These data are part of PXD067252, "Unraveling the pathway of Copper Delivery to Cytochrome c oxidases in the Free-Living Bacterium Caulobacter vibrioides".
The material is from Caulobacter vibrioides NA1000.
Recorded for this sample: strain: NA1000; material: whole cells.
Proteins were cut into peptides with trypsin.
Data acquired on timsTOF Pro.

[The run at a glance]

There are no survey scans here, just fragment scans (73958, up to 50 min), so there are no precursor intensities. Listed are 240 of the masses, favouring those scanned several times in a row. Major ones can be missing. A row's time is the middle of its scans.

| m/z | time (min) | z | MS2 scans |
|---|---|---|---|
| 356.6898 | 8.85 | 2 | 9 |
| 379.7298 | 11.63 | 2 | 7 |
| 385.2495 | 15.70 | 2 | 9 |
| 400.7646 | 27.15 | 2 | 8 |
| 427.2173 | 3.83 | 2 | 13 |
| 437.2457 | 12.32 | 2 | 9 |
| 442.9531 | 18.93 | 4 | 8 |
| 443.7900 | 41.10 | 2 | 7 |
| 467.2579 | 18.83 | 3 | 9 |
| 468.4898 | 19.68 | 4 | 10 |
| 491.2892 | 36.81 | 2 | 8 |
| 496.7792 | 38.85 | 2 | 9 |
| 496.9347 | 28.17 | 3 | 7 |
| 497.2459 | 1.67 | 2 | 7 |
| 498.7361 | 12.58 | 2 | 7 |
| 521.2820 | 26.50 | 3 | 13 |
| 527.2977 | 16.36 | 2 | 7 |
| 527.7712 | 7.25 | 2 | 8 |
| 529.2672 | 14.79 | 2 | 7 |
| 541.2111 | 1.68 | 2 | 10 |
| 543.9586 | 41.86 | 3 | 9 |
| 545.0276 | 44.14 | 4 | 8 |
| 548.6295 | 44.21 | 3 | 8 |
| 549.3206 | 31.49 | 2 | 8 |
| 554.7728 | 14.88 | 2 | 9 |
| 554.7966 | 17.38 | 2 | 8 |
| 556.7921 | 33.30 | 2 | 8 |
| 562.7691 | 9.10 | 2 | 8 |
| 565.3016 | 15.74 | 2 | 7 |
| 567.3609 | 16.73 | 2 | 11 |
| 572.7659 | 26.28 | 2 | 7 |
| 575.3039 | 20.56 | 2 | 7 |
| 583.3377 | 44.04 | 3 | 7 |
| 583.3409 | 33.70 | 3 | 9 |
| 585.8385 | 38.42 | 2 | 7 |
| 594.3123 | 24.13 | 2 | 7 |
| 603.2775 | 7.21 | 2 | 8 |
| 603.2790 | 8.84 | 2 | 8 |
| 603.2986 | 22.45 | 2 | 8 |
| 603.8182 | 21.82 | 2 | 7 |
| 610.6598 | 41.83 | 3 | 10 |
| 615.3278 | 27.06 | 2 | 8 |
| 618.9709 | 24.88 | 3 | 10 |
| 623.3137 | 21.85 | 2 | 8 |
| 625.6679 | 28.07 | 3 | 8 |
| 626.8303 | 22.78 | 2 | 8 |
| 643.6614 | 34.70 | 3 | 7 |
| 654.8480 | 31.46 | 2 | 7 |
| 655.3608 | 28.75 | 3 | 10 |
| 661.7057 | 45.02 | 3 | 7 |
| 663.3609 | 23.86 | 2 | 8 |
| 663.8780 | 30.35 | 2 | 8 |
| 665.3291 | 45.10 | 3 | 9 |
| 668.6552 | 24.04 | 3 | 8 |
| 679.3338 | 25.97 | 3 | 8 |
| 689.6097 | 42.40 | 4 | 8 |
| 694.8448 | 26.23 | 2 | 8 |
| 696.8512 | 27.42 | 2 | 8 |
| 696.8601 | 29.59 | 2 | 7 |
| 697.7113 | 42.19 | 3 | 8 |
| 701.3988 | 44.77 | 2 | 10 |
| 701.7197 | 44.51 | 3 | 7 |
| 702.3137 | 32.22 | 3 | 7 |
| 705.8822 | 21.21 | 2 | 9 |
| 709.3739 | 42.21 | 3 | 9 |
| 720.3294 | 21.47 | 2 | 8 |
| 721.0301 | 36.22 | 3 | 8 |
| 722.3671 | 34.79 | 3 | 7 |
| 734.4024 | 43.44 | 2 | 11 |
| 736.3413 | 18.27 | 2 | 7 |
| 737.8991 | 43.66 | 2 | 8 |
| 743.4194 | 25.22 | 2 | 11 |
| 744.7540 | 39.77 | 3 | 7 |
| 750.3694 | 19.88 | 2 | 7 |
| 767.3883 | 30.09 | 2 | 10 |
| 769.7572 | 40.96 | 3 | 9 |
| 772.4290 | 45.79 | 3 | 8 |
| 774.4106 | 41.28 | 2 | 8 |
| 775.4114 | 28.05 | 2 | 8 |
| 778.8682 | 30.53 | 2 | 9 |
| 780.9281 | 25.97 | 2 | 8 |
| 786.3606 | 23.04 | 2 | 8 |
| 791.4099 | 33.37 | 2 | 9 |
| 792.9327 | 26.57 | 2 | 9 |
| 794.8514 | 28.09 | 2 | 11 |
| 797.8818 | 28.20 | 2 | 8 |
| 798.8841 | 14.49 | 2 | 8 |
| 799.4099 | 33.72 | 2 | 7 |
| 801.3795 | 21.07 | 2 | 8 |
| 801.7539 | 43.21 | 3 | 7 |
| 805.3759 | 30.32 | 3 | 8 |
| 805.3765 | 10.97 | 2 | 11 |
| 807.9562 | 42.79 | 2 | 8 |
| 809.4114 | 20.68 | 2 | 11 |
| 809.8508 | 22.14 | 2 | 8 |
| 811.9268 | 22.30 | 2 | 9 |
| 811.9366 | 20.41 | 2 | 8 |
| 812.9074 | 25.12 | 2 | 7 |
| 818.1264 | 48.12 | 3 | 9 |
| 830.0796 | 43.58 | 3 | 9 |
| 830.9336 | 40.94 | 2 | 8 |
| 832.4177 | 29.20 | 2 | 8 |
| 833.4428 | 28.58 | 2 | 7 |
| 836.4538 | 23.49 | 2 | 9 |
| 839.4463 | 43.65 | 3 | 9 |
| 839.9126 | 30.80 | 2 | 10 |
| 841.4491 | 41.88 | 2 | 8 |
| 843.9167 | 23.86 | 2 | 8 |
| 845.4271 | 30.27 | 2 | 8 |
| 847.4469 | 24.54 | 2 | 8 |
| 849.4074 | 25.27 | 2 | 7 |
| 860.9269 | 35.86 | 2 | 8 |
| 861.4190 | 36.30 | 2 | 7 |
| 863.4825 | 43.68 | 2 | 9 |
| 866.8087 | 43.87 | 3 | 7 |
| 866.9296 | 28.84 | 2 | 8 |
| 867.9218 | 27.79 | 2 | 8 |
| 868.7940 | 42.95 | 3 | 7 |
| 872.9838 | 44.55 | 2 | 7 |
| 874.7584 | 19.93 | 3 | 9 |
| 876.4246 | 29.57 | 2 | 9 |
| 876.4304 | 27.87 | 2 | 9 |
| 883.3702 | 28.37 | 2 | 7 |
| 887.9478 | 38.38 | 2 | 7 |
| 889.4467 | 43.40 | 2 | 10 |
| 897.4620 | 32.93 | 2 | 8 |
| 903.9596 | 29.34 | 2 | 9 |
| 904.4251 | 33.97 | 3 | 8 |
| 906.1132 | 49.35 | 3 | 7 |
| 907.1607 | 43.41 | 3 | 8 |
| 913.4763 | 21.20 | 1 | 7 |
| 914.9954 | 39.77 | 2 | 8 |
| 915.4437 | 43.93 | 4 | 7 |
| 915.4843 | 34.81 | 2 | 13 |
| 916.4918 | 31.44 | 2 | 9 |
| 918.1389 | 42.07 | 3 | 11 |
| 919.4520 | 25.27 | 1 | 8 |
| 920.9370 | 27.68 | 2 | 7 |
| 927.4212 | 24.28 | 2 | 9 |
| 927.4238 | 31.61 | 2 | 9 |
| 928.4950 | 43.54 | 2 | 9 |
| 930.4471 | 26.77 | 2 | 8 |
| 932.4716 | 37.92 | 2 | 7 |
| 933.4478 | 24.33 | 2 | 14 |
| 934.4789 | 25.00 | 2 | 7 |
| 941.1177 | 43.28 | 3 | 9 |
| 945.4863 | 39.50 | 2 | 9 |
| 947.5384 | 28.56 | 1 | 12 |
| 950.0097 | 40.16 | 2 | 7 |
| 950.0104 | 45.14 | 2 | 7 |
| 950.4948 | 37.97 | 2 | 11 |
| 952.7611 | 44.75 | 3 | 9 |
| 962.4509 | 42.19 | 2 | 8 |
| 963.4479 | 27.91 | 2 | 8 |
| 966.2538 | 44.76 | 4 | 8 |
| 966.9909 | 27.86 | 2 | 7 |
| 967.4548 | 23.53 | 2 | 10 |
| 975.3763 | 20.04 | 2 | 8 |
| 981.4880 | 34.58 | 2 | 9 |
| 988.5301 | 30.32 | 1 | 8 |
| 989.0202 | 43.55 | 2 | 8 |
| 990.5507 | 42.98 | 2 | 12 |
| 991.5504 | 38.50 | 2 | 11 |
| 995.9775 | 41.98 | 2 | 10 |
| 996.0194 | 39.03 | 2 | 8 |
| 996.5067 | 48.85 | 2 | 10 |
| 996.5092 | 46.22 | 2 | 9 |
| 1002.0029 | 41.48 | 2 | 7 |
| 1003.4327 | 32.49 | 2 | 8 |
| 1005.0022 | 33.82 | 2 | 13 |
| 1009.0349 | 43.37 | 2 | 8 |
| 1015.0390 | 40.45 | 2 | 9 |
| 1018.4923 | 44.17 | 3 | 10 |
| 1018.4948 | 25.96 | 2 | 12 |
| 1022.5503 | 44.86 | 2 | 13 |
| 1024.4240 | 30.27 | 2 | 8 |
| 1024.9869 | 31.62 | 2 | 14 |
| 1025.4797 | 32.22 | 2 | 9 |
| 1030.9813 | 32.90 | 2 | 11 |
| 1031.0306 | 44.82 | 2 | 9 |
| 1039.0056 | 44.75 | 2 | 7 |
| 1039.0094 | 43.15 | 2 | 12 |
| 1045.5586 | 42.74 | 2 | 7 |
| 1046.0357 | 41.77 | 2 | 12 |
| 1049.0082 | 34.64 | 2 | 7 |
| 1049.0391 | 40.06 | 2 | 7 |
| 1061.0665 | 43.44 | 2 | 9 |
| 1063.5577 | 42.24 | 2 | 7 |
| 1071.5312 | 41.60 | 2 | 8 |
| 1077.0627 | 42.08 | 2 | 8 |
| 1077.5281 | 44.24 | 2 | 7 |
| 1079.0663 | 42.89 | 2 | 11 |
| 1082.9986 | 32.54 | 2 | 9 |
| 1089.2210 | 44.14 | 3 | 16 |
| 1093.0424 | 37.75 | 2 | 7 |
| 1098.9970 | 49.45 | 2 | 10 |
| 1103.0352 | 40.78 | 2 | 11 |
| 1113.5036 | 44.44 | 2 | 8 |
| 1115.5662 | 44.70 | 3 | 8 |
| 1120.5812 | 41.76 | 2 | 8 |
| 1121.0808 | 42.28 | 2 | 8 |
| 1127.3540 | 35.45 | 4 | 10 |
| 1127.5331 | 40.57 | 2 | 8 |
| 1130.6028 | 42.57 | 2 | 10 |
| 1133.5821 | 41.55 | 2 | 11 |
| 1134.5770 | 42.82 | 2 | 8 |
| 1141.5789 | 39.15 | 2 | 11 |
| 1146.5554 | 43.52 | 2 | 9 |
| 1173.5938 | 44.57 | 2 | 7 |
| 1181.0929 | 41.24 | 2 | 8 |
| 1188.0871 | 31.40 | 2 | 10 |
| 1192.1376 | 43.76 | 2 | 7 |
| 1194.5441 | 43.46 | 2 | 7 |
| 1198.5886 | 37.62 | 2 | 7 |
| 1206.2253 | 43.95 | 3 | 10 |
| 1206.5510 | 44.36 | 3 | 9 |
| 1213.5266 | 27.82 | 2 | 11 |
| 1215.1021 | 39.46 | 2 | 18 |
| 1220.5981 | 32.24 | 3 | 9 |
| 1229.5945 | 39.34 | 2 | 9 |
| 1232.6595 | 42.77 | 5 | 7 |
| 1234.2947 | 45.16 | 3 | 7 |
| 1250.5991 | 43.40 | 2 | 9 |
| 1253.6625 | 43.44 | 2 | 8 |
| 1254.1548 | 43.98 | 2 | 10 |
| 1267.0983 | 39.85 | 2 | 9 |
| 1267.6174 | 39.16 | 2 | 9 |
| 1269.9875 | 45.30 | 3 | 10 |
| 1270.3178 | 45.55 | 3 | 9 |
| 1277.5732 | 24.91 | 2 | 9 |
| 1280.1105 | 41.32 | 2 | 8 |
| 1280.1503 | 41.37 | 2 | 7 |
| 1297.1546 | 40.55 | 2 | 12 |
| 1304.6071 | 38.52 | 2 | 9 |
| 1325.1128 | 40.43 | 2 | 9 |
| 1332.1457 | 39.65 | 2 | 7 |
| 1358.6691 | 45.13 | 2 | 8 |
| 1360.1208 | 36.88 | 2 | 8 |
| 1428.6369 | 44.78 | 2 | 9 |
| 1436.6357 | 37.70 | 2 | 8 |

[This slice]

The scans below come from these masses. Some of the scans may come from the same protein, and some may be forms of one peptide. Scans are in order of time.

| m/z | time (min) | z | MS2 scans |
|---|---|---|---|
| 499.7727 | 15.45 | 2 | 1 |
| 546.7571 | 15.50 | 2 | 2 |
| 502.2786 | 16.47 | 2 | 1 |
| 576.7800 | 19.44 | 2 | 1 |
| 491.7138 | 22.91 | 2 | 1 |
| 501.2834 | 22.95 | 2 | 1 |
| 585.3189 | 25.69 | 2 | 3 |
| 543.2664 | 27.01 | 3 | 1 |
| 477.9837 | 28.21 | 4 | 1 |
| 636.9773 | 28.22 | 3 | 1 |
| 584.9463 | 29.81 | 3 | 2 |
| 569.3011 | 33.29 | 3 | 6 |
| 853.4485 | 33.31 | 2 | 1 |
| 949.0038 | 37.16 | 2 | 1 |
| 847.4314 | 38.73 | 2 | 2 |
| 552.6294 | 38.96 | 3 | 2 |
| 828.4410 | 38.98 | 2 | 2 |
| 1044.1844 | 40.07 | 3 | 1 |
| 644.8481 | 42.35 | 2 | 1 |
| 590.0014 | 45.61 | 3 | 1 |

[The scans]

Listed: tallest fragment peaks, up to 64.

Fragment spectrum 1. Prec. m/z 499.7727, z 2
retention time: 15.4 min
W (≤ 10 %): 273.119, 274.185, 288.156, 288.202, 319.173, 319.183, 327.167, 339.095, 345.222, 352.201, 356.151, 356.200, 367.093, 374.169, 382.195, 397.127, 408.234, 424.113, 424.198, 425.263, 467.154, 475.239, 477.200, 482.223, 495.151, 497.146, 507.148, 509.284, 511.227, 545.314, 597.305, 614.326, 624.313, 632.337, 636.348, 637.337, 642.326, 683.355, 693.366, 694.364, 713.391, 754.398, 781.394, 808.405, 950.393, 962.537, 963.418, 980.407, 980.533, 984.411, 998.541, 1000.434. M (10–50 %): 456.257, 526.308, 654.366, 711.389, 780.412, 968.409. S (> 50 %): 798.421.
Matched peaks:
  288.202 y2
  425.263 y3
  526.308 y4
  654.366 y5
  711.389 y6
  356.200 y6(2+)
  798.421 y7
  456.257 y8(2+)
  288.156 b3
  408.234 y3-17
  509.284 y4-17
  636.348 y5-18
  637.337 y5-17
  319.173 y5-17(2+)
  693.366 y6-18
  694.364 y6-17
  780.412 y7-18
  781.394 y7-17
  327.167 b4-18
  998.541 p
  273.119 internal SGQ
  374.169 internal SGQT
Potential peptides:
1. SLSGQTHLR (99%)
From: DNA recombination-mediator protein A, SMF family (dprA, A0A0H3C9B5)

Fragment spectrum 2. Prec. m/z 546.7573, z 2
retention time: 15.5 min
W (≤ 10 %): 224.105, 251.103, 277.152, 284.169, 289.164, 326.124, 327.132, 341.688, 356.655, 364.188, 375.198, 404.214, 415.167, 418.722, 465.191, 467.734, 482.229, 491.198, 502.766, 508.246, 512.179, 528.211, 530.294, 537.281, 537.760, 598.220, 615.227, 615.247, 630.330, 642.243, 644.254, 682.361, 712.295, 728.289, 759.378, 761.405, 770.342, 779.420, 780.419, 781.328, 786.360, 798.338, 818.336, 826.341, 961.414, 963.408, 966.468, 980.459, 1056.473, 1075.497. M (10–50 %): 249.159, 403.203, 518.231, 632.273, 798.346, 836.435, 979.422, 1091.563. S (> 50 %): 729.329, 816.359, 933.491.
Matched peaks: no ion series assigned
Potential peptides: not identified

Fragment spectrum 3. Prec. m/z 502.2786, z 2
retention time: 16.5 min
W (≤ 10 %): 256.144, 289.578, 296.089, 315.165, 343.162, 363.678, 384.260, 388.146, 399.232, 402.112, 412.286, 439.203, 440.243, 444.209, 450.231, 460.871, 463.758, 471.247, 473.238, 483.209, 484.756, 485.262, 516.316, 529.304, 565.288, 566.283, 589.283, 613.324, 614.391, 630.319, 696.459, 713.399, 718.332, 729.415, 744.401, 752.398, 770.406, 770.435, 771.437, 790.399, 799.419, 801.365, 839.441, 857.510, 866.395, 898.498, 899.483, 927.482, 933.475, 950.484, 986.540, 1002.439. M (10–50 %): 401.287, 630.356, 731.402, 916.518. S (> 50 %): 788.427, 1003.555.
Matched peaks:
  401.287 y3
  516.316 y4
  630.356 y5
  731.402 y6
  788.427 y7
  916.518 y8
  384.260 y3-17
  613.324 y5-17
  713.399 y6-18
  770.406 y7-18
  898.498 y8-18
  899.483 y8-17
  1003.555 p
  343.162 internal NDL
  388.146 internal GTND
  444.209 internal TNDL
Potential peptides:
1. SKGTNDLIR (99%)
From: DNA recombination-mediator protein A, SMF family (dprA, A0A0H3C9B5)

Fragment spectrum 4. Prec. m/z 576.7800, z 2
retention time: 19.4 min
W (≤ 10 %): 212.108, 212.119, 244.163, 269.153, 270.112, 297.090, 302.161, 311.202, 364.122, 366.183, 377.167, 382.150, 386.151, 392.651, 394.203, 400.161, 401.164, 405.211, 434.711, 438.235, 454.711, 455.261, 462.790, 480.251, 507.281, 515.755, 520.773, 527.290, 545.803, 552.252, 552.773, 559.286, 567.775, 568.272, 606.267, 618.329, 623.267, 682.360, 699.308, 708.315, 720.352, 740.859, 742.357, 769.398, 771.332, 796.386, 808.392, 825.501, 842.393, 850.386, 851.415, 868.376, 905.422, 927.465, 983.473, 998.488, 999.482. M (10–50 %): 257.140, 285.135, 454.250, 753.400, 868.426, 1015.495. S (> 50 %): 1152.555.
Matched peaks:
  454.250 y4
  682.360 y6
  753.400 y7
  868.426 y8
  1015.495 y9
  285.135 b2
  400.161 b3
  699.308 b6
  552.252 y5-17
  382.150 b3-18
  257.140 a2
  567.775 p-18(2+)
  568.272 p-17(2+)
  1152.555 p
Potential peptides:
1. HFDALDAHAR (99%)
From: Triphosphate tunnel metalloenzyme family protein (CCNA_03637, A0A0H3CDM4)

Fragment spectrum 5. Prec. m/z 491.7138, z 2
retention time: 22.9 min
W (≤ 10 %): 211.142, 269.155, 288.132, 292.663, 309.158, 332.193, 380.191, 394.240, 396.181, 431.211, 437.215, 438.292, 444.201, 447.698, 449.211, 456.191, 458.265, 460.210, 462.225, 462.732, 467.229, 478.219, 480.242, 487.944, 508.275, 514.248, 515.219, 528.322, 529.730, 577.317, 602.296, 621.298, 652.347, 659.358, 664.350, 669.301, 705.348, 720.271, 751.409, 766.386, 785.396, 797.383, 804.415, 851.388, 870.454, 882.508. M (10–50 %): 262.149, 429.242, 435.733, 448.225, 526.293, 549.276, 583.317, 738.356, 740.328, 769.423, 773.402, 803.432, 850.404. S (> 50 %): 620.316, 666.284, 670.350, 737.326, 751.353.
Matched peaks:
  262.149 y2
  448.225 y3
  549.276 y4
  620.316 y5
  751.353 y6
  456.191 y7(2+)
  431.211 y3-17
  602.296 y5-18
Potential peptides:
1. AC(cam)MATWSR (99%)
From: 1-acyl-sn-glycerol-3-phosphate acyltransferase (CCNA_02302, A0A0H3CA30)
Likely co-fragmented peptide: VLVSGPPGAGK, charge 2, m/z 491.29; its peaks: y4 332.193, y5 429.242, y6 526.293, y7 583.317, y8 670.350

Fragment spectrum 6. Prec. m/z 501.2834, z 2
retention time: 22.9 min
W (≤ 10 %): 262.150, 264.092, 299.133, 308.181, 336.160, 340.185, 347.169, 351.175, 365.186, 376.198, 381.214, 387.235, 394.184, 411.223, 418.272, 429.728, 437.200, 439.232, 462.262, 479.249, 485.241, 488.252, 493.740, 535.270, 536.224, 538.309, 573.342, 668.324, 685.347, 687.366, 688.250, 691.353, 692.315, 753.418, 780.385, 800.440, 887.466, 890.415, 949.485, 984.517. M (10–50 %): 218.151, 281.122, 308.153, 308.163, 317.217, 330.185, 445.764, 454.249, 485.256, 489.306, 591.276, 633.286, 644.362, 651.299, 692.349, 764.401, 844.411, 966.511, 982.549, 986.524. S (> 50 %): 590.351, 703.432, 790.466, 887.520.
Matched peaks:
  218.151 y2
  317.217 y3
  418.272 y4
  489.306 y5
  590.351 y6
  703.432 y7
  790.466 y8
  887.520 y9
  299.133 b3
  685.347 b7
  281.122 b3-18
  668.324 b7-17
Potential peptides:
1. NPSLTATVAK (99%)
From: Uncharacterized protein (CCNA_03673, A0A0H3CFL5)

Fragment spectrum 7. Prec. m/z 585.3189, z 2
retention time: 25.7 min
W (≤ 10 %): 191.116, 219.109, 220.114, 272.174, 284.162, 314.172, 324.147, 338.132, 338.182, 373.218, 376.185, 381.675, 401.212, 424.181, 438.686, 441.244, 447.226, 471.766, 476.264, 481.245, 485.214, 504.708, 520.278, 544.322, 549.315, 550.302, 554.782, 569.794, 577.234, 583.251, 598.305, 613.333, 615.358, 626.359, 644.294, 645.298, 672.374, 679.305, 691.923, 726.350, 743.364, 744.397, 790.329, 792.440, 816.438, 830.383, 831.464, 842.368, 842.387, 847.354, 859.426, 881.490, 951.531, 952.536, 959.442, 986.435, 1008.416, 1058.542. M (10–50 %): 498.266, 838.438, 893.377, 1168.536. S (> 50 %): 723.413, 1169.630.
Matched peaks:
  401.212 y3
  498.266 y4
  626.359 y5
  723.413 y6
  838.438 y7
  951.531 y8
  476.264 y8(2+)
  219.109 b2
  447.226 b4
  672.374 b6
  481.245 y4-17
  191.116 a2
  1169.630 p
  376.185 internal FLD
Potential peptides:
1. AFLDPKPPER (99%)
From: Uncharacterized protein (CCNA_03673, A0A0H3CFL5)

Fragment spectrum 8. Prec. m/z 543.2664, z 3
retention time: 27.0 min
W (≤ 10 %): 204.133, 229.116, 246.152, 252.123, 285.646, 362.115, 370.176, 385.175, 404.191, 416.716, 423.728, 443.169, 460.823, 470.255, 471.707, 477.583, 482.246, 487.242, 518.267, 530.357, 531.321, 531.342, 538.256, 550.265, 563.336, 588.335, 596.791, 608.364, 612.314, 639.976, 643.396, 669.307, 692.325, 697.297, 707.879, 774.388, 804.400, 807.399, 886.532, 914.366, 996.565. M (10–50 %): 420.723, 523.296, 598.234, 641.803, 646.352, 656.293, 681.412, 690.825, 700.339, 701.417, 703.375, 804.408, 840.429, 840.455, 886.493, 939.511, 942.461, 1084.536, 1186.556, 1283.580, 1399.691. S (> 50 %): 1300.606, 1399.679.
Matched peaks:
  246.152 y2
  531.321 y5
  646.352 y6
  703.375 y7
  840.429 y8
  420.723 y8(2+)
  939.511 y9
  470.255 y9(2+)
  550.265 y10(2+)
  1186.556 y11
  1300.606 y12
  1399.679 y13
  700.339 y13(2+)
  229.116 b2
  1283.580 y12-17
  641.803 y12-18(2+)
  362.115 internal NSC(cam)
Potential peptides:
1. DLVNSC(cam)VHGDATLAR (99%)
From: Triphosphate tunnel metalloenzyme family protein (CCNA_03637, A0A0H3CDM4)

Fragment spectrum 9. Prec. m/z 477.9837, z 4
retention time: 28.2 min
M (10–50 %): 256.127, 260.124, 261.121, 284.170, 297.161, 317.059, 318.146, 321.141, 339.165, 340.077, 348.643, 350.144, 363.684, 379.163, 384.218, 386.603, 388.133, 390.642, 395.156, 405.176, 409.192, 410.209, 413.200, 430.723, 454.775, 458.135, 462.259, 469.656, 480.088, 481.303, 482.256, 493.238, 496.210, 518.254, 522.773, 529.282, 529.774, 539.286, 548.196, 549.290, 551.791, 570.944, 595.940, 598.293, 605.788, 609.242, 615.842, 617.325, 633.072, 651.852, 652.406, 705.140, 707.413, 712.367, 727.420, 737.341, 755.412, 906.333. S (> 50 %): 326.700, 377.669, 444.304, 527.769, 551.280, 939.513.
Matched peaks:
  444.304 y3
  652.406 y5
  326.700 y5(2+)
  384.218 y6(2+)
  939.513 y8
  527.769 y9(2+)
  518.254 y13(3+)
  339.165 b3-18
  410.209 b4-18
Potential peptides:
1. QLDATYYDTADHALRR (90%)
From: Triphosphate tunnel metalloenzyme family protein (CCNA_03637, A0A0H3CDM4)

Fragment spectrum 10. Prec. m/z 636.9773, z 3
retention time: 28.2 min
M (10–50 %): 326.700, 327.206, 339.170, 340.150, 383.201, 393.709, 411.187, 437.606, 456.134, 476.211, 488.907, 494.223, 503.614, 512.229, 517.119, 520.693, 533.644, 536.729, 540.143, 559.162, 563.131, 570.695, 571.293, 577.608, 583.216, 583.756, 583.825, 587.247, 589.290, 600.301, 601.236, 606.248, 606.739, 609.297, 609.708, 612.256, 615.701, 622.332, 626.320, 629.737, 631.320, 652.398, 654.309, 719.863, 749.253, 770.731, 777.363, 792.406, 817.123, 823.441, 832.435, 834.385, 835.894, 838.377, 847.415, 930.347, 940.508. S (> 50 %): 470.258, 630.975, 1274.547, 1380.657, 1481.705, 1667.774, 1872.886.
Matched peaks:
  652.398 y5
  326.700 y5(2+)
  470.258 y8(2+)
  609.297 y10(2+)
  1380.657 y11
  1481.705 y12
  1667.774 y14
  834.385 y14(2+)
  600.301 y10-18(2+)
  339.170 b3-18
  340.150 b3-17
  411.187 b4-17
  512.229 b5-17
  630.975 p-18(3+)
Potential peptides:
1. QLDATYYDTADHALRR (90%)
From: Triphosphate tunnel metalloenzyme family protein (CCNA_03637, A0A0H3CDM4)

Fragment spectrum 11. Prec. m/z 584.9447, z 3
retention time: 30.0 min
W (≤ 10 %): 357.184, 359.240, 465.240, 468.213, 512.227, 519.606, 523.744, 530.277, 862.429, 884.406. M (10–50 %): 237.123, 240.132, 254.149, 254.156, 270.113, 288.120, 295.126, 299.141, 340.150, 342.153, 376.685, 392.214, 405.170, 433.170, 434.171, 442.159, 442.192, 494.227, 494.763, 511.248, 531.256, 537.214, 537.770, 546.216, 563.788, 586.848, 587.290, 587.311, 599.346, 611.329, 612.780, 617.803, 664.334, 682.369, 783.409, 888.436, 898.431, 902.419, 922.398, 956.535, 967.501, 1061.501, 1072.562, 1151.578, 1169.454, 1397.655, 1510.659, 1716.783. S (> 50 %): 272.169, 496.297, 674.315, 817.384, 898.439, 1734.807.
Relative to scan 10, the neutral mass is about 156.10 Da lighter. Shifted by that mass, divided by the ion's charge: that scan's y5 to 496.297 (y4 here), y8(2+) to 392.214 (y7(2+) here), y10(2+) to 531.256 (y9(2+) here).
Matched peaks:
  359.240 y3
  496.297 y4
  611.329 y5
  682.369 y6
  783.409 y7
  392.214 y7(2+)
  898.439 y8
  1061.501 y9
  531.256 y9(2+)
  612.780 y10(2+)
  340.150 b3-17
  511.248 b5-18
  512.227 b5-17
  674.315 b6-18
  288.120 internal DAT
  442.159 internal YYD
Potential peptides:
1. QLDATYYDTADHALR (99%)
From: Triphosphate tunnel metalloenzyme family protein (CCNA_03637, A0A0H3CDM4)

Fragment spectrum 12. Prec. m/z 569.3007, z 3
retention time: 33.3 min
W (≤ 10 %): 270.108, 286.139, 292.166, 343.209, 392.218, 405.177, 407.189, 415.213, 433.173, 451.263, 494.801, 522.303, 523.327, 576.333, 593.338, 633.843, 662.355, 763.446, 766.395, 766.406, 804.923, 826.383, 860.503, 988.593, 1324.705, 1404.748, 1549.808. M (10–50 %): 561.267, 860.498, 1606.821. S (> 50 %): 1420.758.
Matched peaks:
  451.263 y3
  522.303 y4
  593.338 y5
  763.446 y7
  860.498 y8
  988.593 y9
  494.801 y9(2+)
  576.333 y10(2+)
  633.843 y11(2+)
  662.355 y12(2+)
  1420.758 y13
  1549.808 y14
  1606.821 y15
  286.139 b3
  766.395 b15(2+)
  270.108 internal PGD
  292.166 internal YK
  433.173 internal PGDY
  523.327 internal PGIAAL
  561.267 internal PGDYK
Potential peptides:
1. VGEPGDYKPGIAALYR (99%)
From: 1-acyl-sn-glycerol-3-phosphate acyltransferase (CCNA_02302, A0A0H3CA30)

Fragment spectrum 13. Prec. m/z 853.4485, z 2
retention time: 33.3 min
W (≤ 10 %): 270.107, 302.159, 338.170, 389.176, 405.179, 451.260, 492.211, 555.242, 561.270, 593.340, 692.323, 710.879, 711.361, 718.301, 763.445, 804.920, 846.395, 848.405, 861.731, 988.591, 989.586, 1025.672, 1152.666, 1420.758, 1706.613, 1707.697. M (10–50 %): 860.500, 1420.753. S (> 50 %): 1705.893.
The same neutral mass as scan 12, at another charge and at about the same time. Recurring here: that scan's y3, y5, y7, y8, y9 and y13.
Matched peaks:
  451.260 y3
  593.340 y5
  763.445 y7
  860.500 y8
  988.591 y9
  1420.758 y13
  710.879 y13(2+)
  555.242 b6
  718.301 b7
  846.395 b8
  1705.893 p
  270.107 internal PGD
Potential peptides:
1. VGEPGDYKPGIAALYR (90%)
From: 1-acyl-sn-glycerol-3-phosphate acyltransferase (CCNA_02302, A0A0H3CA30)

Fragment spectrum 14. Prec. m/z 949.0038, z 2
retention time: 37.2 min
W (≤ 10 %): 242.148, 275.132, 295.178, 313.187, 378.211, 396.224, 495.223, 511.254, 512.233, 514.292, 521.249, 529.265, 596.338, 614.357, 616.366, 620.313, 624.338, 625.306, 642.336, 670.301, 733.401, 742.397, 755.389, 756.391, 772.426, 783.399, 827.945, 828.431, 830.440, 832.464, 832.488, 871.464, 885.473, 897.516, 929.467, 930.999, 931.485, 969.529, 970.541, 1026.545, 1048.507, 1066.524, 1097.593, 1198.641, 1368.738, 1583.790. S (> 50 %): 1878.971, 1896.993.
Matched peaks:
  521.249 y5
  620.313 y6
  733.401 y7
  832.464 y8
  969.529 y9
  1026.545 y10
  1097.593 y11
  1198.641 y12
  1368.738 y14
  742.397 y15(2+)
  828.431 y17(2+)
  242.148 b2
  313.187 b3
  529.265 b5
  642.336 b6
  871.464 b9
  295.178 b3-18
  396.224 b4-18
  511.254 b5-18
  512.233 b5-17
  624.338 b6-18
  783.399 b8-17
  1048.507 b11-17
  1896.993 p
  970.541 y9 isotope
Potential peptides:
1. QLATDLGTAGHVIVSGMAR (99%)
From: DNA recombination-mediator protein A, SMF family (dprA, A0A0H3C9B5)

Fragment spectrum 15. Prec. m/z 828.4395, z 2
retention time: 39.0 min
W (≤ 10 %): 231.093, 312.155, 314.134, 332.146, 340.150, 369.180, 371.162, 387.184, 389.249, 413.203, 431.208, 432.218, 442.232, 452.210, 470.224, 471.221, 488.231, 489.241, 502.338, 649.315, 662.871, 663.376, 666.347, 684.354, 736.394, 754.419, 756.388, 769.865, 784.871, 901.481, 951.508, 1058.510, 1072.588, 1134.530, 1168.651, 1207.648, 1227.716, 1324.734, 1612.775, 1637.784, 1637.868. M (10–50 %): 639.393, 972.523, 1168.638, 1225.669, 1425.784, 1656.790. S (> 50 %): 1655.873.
Matched peaks:
  389.249 y3
  502.338 y4
  639.393 y5
  754.419 y6
  901.481 y7
  972.523 y8
  1168.651 y10
  1225.669 y11
  1324.734 y12
  662.871 y12(2+)
  1425.784 y13
  332.146 b3
  431.208 b4
  488.231 b5
  684.354 b7
  1207.648 y11-18
  314.134 b3-18
  413.203 b4-18
  470.224 b5-18
  666.347 b7-18
  1655.873 p
  387.184 internal ETVG
Potential peptides:
1. TETVGPVAFDHLLTR (80%)
2. TETVGPVAFDHLITR (20%)
Mass alone cannot separate the I and L versions.
From: DNA recombination-mediator protein A, SMF family (dprA, A0A0H3C9B5)

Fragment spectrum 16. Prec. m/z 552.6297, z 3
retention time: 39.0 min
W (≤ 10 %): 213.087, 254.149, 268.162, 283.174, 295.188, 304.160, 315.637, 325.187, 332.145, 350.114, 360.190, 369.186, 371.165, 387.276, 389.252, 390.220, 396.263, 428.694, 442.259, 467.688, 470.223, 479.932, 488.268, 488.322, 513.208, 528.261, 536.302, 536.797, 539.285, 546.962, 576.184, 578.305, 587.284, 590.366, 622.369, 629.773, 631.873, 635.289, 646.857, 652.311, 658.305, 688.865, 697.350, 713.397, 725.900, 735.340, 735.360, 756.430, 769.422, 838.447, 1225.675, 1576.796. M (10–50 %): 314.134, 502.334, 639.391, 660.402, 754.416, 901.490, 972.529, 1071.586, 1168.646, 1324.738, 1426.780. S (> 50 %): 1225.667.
Matched peaks:
  389.252 y3
  502.334 y4
  639.391 y5
  754.416 y6
  901.490 y7
  972.529 y8
  1071.586 y9
  536.302 y9(2+)
  1168.646 y10
  1225.667 y11
  1324.738 y12
  713.397 y13(2+)
  332.145 b3
  622.369 y5-17
  213.087 b2-18
  314.134 b3-18
  470.223 b5-18
  546.962 p-17(3+)
  254.149 internal VGP
  325.187 internal GPVA
Potential peptides:
1. TETVGPVAFDHLLTR (80%)
2. TETVGPVAFDHLITR (20%)
Mass alone cannot separate the I and L versions.
From: DNA recombination-mediator protein A, SMF family (dprA, A0A0H3C9B5)

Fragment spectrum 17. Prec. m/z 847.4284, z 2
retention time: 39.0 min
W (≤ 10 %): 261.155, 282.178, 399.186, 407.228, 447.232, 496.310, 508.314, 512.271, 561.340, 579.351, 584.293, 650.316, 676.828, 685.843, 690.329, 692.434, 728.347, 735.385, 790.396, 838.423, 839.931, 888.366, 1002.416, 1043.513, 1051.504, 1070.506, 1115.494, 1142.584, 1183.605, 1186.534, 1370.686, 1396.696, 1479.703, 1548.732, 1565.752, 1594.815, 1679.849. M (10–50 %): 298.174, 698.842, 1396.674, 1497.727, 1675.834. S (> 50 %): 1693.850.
Matched peaks:
  261.155 y2
  447.232 y3
  584.293 y4
  728.347 y6
  888.366 y7
  1002.416 y8
  1115.494 y9
  1186.534 y10
  650.316 y11(2+)
  1396.674 y12
  698.842 y12(2+)
  1497.727 y13
  298.174 b3
  508.314 b5
  579.351 b6
  692.434 b7
  690.329 y12-17(2+)
  1479.703 y13-18
  790.396 y14-17(2+)
  561.340 b6-18
  838.423 p-18(2+)
  1693.850 p
Potential peptides:
1. PVTPLALNC(cam)GSHWNK (99%)
From: 1-acyl-sn-glycerol-3-phosphate acyltransferase (CCNA_02302, A0A0H3CA30)

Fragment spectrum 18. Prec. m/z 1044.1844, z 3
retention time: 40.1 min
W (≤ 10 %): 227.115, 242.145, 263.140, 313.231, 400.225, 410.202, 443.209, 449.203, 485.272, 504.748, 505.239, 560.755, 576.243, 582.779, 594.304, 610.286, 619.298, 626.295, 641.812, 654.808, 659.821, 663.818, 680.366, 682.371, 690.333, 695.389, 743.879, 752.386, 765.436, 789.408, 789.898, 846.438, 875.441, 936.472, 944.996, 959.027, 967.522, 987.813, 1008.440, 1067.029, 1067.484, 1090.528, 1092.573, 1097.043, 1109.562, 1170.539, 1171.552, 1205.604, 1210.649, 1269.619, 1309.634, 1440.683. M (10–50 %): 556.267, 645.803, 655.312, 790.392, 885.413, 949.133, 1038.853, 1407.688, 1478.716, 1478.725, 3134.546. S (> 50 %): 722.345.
Matched peaks:
  722.345 y6
  885.413 y7
  443.209 y7(2+)
  1170.539 y10
  1269.619 y11
  663.818 y12(2+)
  1440.683 y14
  504.748 b11(2+)
  619.298 b14(2+)
  654.808 b15(2+)
  1407.688 b16
  1478.725 b17
  789.408 b18(2+)
  1067.029 b25(2+)
  626.295 y11-18(2+)
  655.312 y12-17(2+)
  1109.562 y23-18(2+)
  610.286 b14-18(2+)
  645.803 b15-18(2+)
  449.203 internal GDIY
  576.243 internal PPEHD
  1171.552 y10 isotope
Potential peptides:
1. GIDGAAHEGSLATGAVAVLGGGVGDIYPPEHDK (90%)
From: DNA recombination-mediator protein A, SMF family (dprA, A0A0H3C9B5)

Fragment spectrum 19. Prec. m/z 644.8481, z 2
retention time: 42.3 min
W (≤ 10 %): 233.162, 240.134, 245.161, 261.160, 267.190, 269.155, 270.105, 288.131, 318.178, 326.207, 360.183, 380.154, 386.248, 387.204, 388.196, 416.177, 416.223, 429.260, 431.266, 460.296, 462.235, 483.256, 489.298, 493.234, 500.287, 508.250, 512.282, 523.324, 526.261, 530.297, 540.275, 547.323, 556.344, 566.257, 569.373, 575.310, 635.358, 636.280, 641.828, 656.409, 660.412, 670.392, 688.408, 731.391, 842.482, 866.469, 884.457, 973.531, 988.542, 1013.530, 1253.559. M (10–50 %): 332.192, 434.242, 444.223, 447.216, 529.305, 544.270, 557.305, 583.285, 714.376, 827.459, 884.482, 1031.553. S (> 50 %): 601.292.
Matched peaks:
  332.192 y4
  447.216 y5
  544.270 y6
  601.292 y7
  714.376 y8
  827.459 y9
  884.482 y10
  1031.553 y11
  462.235 b5
  575.310 b6
  688.408 b7
  842.482 b9
  240.134 b3-18
  387.204 b4-18
  444.223 b5-18
  557.305 b6-18
  670.392 b7-18
  434.242 a5
  547.323 a6
  261.160 internal IF
  318.178 internal IFG
  431.266 internal IFGL
Potential peptides:
1. GSIFGLLGPN(deam)GAGK (99%)
From: ABC transporter ATP-binding protein (CCNA_00188, A0A0H3C4N4)

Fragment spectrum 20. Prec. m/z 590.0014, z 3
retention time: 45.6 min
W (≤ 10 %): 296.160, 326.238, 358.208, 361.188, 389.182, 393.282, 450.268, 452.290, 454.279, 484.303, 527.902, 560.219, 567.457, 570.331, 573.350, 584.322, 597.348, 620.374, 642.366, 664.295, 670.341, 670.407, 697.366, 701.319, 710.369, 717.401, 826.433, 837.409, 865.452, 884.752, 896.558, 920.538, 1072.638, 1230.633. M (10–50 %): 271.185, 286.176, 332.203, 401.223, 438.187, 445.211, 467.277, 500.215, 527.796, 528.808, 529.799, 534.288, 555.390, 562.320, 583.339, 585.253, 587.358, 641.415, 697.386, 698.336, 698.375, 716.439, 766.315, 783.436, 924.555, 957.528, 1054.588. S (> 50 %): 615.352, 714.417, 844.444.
Matched peaks:
  454.279 y4
  697.386 y6
  844.444 y7
  957.528 y8
  1054.588 y9
  527.796 y9(2+)
  615.352 b5
  714.417 b6
  924.555 b8
  467.277 b4-17
  597.348 b5-18
  717.401 b12-18(2+)
  587.358 a5
  896.558 a8
  584.322 p-17(3+)
  438.187 internal GWHG
Potential peptides:
1. KELLMVPLFGWHGLK (90%)
From: 1-acyl-sn-glycerol-3-phosphate acyltransferase (CCNA_02302, A0A0H3CA30)

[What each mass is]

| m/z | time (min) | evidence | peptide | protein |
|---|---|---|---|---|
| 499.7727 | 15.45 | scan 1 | SLSGQTHLR | dprA |
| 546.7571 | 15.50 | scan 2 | unknown | - |
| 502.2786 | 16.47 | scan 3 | SKGTNDLIR | dprA |
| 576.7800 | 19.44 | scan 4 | HFDALDAHAR | Triphosphate tunnel metalloenzyme family protein (A0A0H3CDM4) |
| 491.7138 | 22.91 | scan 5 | AC(cam)MATWSR | 1-acyl-sn-glycerol-3-phosphate acyltransferase (A0A0H3CA30) |
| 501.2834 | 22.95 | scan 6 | NPSLTATVAK | Uncharacterized protein (A0A0H3CFL5) |
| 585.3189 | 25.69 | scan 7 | AFLDPKPPER | Uncharacterized protein (A0A0H3CFL5) |
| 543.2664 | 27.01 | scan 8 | DLVNSC(cam)VHGDATLAR | Triphosphate tunnel metalloenzyme family protein (A0A0H3CDM4) |
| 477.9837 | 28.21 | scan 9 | QLDATYYDTADHALRR | Triphosphate tunnel metalloenzyme family protein (A0A0H3CDM4) |
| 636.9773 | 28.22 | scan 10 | QLDATYYDTADHALRR | Triphosphate tunnel metalloenzyme family protein (A0A0H3CDM4) |
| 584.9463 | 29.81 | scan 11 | QLDATYYDTADHALR | Triphosphate tunnel metalloenzyme family protein (A0A0H3CDM4) |
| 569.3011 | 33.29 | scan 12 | VGEPGDYKPGIAALYR | 1-acyl-sn-glycerol-3-phosphate acyltransferase (A0A0H3CA30) |
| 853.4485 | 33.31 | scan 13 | VGEPGDYKPGIAALYR | 1-acyl-sn-glycerol-3-phosphate acyltransferase (A0A0H3CA30) |
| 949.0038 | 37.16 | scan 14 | QLATDLGTAGHVIVSGMAR | dprA |
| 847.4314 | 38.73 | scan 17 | PVTPLALNC(cam)GSHWNK | 1-acyl-sn-glycerol-3-phosphate acyltransferase (A0A0H3CA30) |
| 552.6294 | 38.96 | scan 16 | TETVGPVAFDHLLTR (I or L uncertain) | dprA |
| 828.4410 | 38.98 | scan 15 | TETVGPVAFDHLLTR (I or L uncertain) | dprA |
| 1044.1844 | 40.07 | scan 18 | GIDGAAHEGSLATGAVAVLGGGVGDIYPPEHDK | dprA |
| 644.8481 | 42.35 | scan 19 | GSIFGLLGPN(deam)GAGK | ABC transporter ATP-binding protein (A0A0H3C4N4) |
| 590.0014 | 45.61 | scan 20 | KELLMVPLFGWHGLK | 1-acyl-sn-glycerol-3-phosphate acyltransferase (A0A0H3CA30) |

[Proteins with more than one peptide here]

- Scans 1, 3, 14, 15, 16 and 18: 5 peptides of DNA recombination-mediator protein A, SMF family (dprA, A0A0H3C9B5). These scans cover residues 20-34, 134-185, 262-270 and 285-293 of its 365 residues.
- Scans 4, 8, 9, 10 and 11: 4 peptides of Triphosphate tunnel metalloenzyme family protein (CCNA_03637, A0A0H3CDM4). These scans cover residues 49-64, 401-410 and 463-477 of its 509 residues.
- Scans 5, 12, 13, 17 and 20: 4 peptides of 1-acyl-sn-glycerol-3-phosphate acyltransferase (CCNA_02302, A0A0H3CA30). These scans cover residues 37-44, 99-113, 156-171 and 176-190 of its 236 residues.
- Scans 6 and 7: 2 peptides of Uncharacterized protein (CCNA_03673, A0A0H3CFL5). These scans cover residues 114-133 of its 133 residues.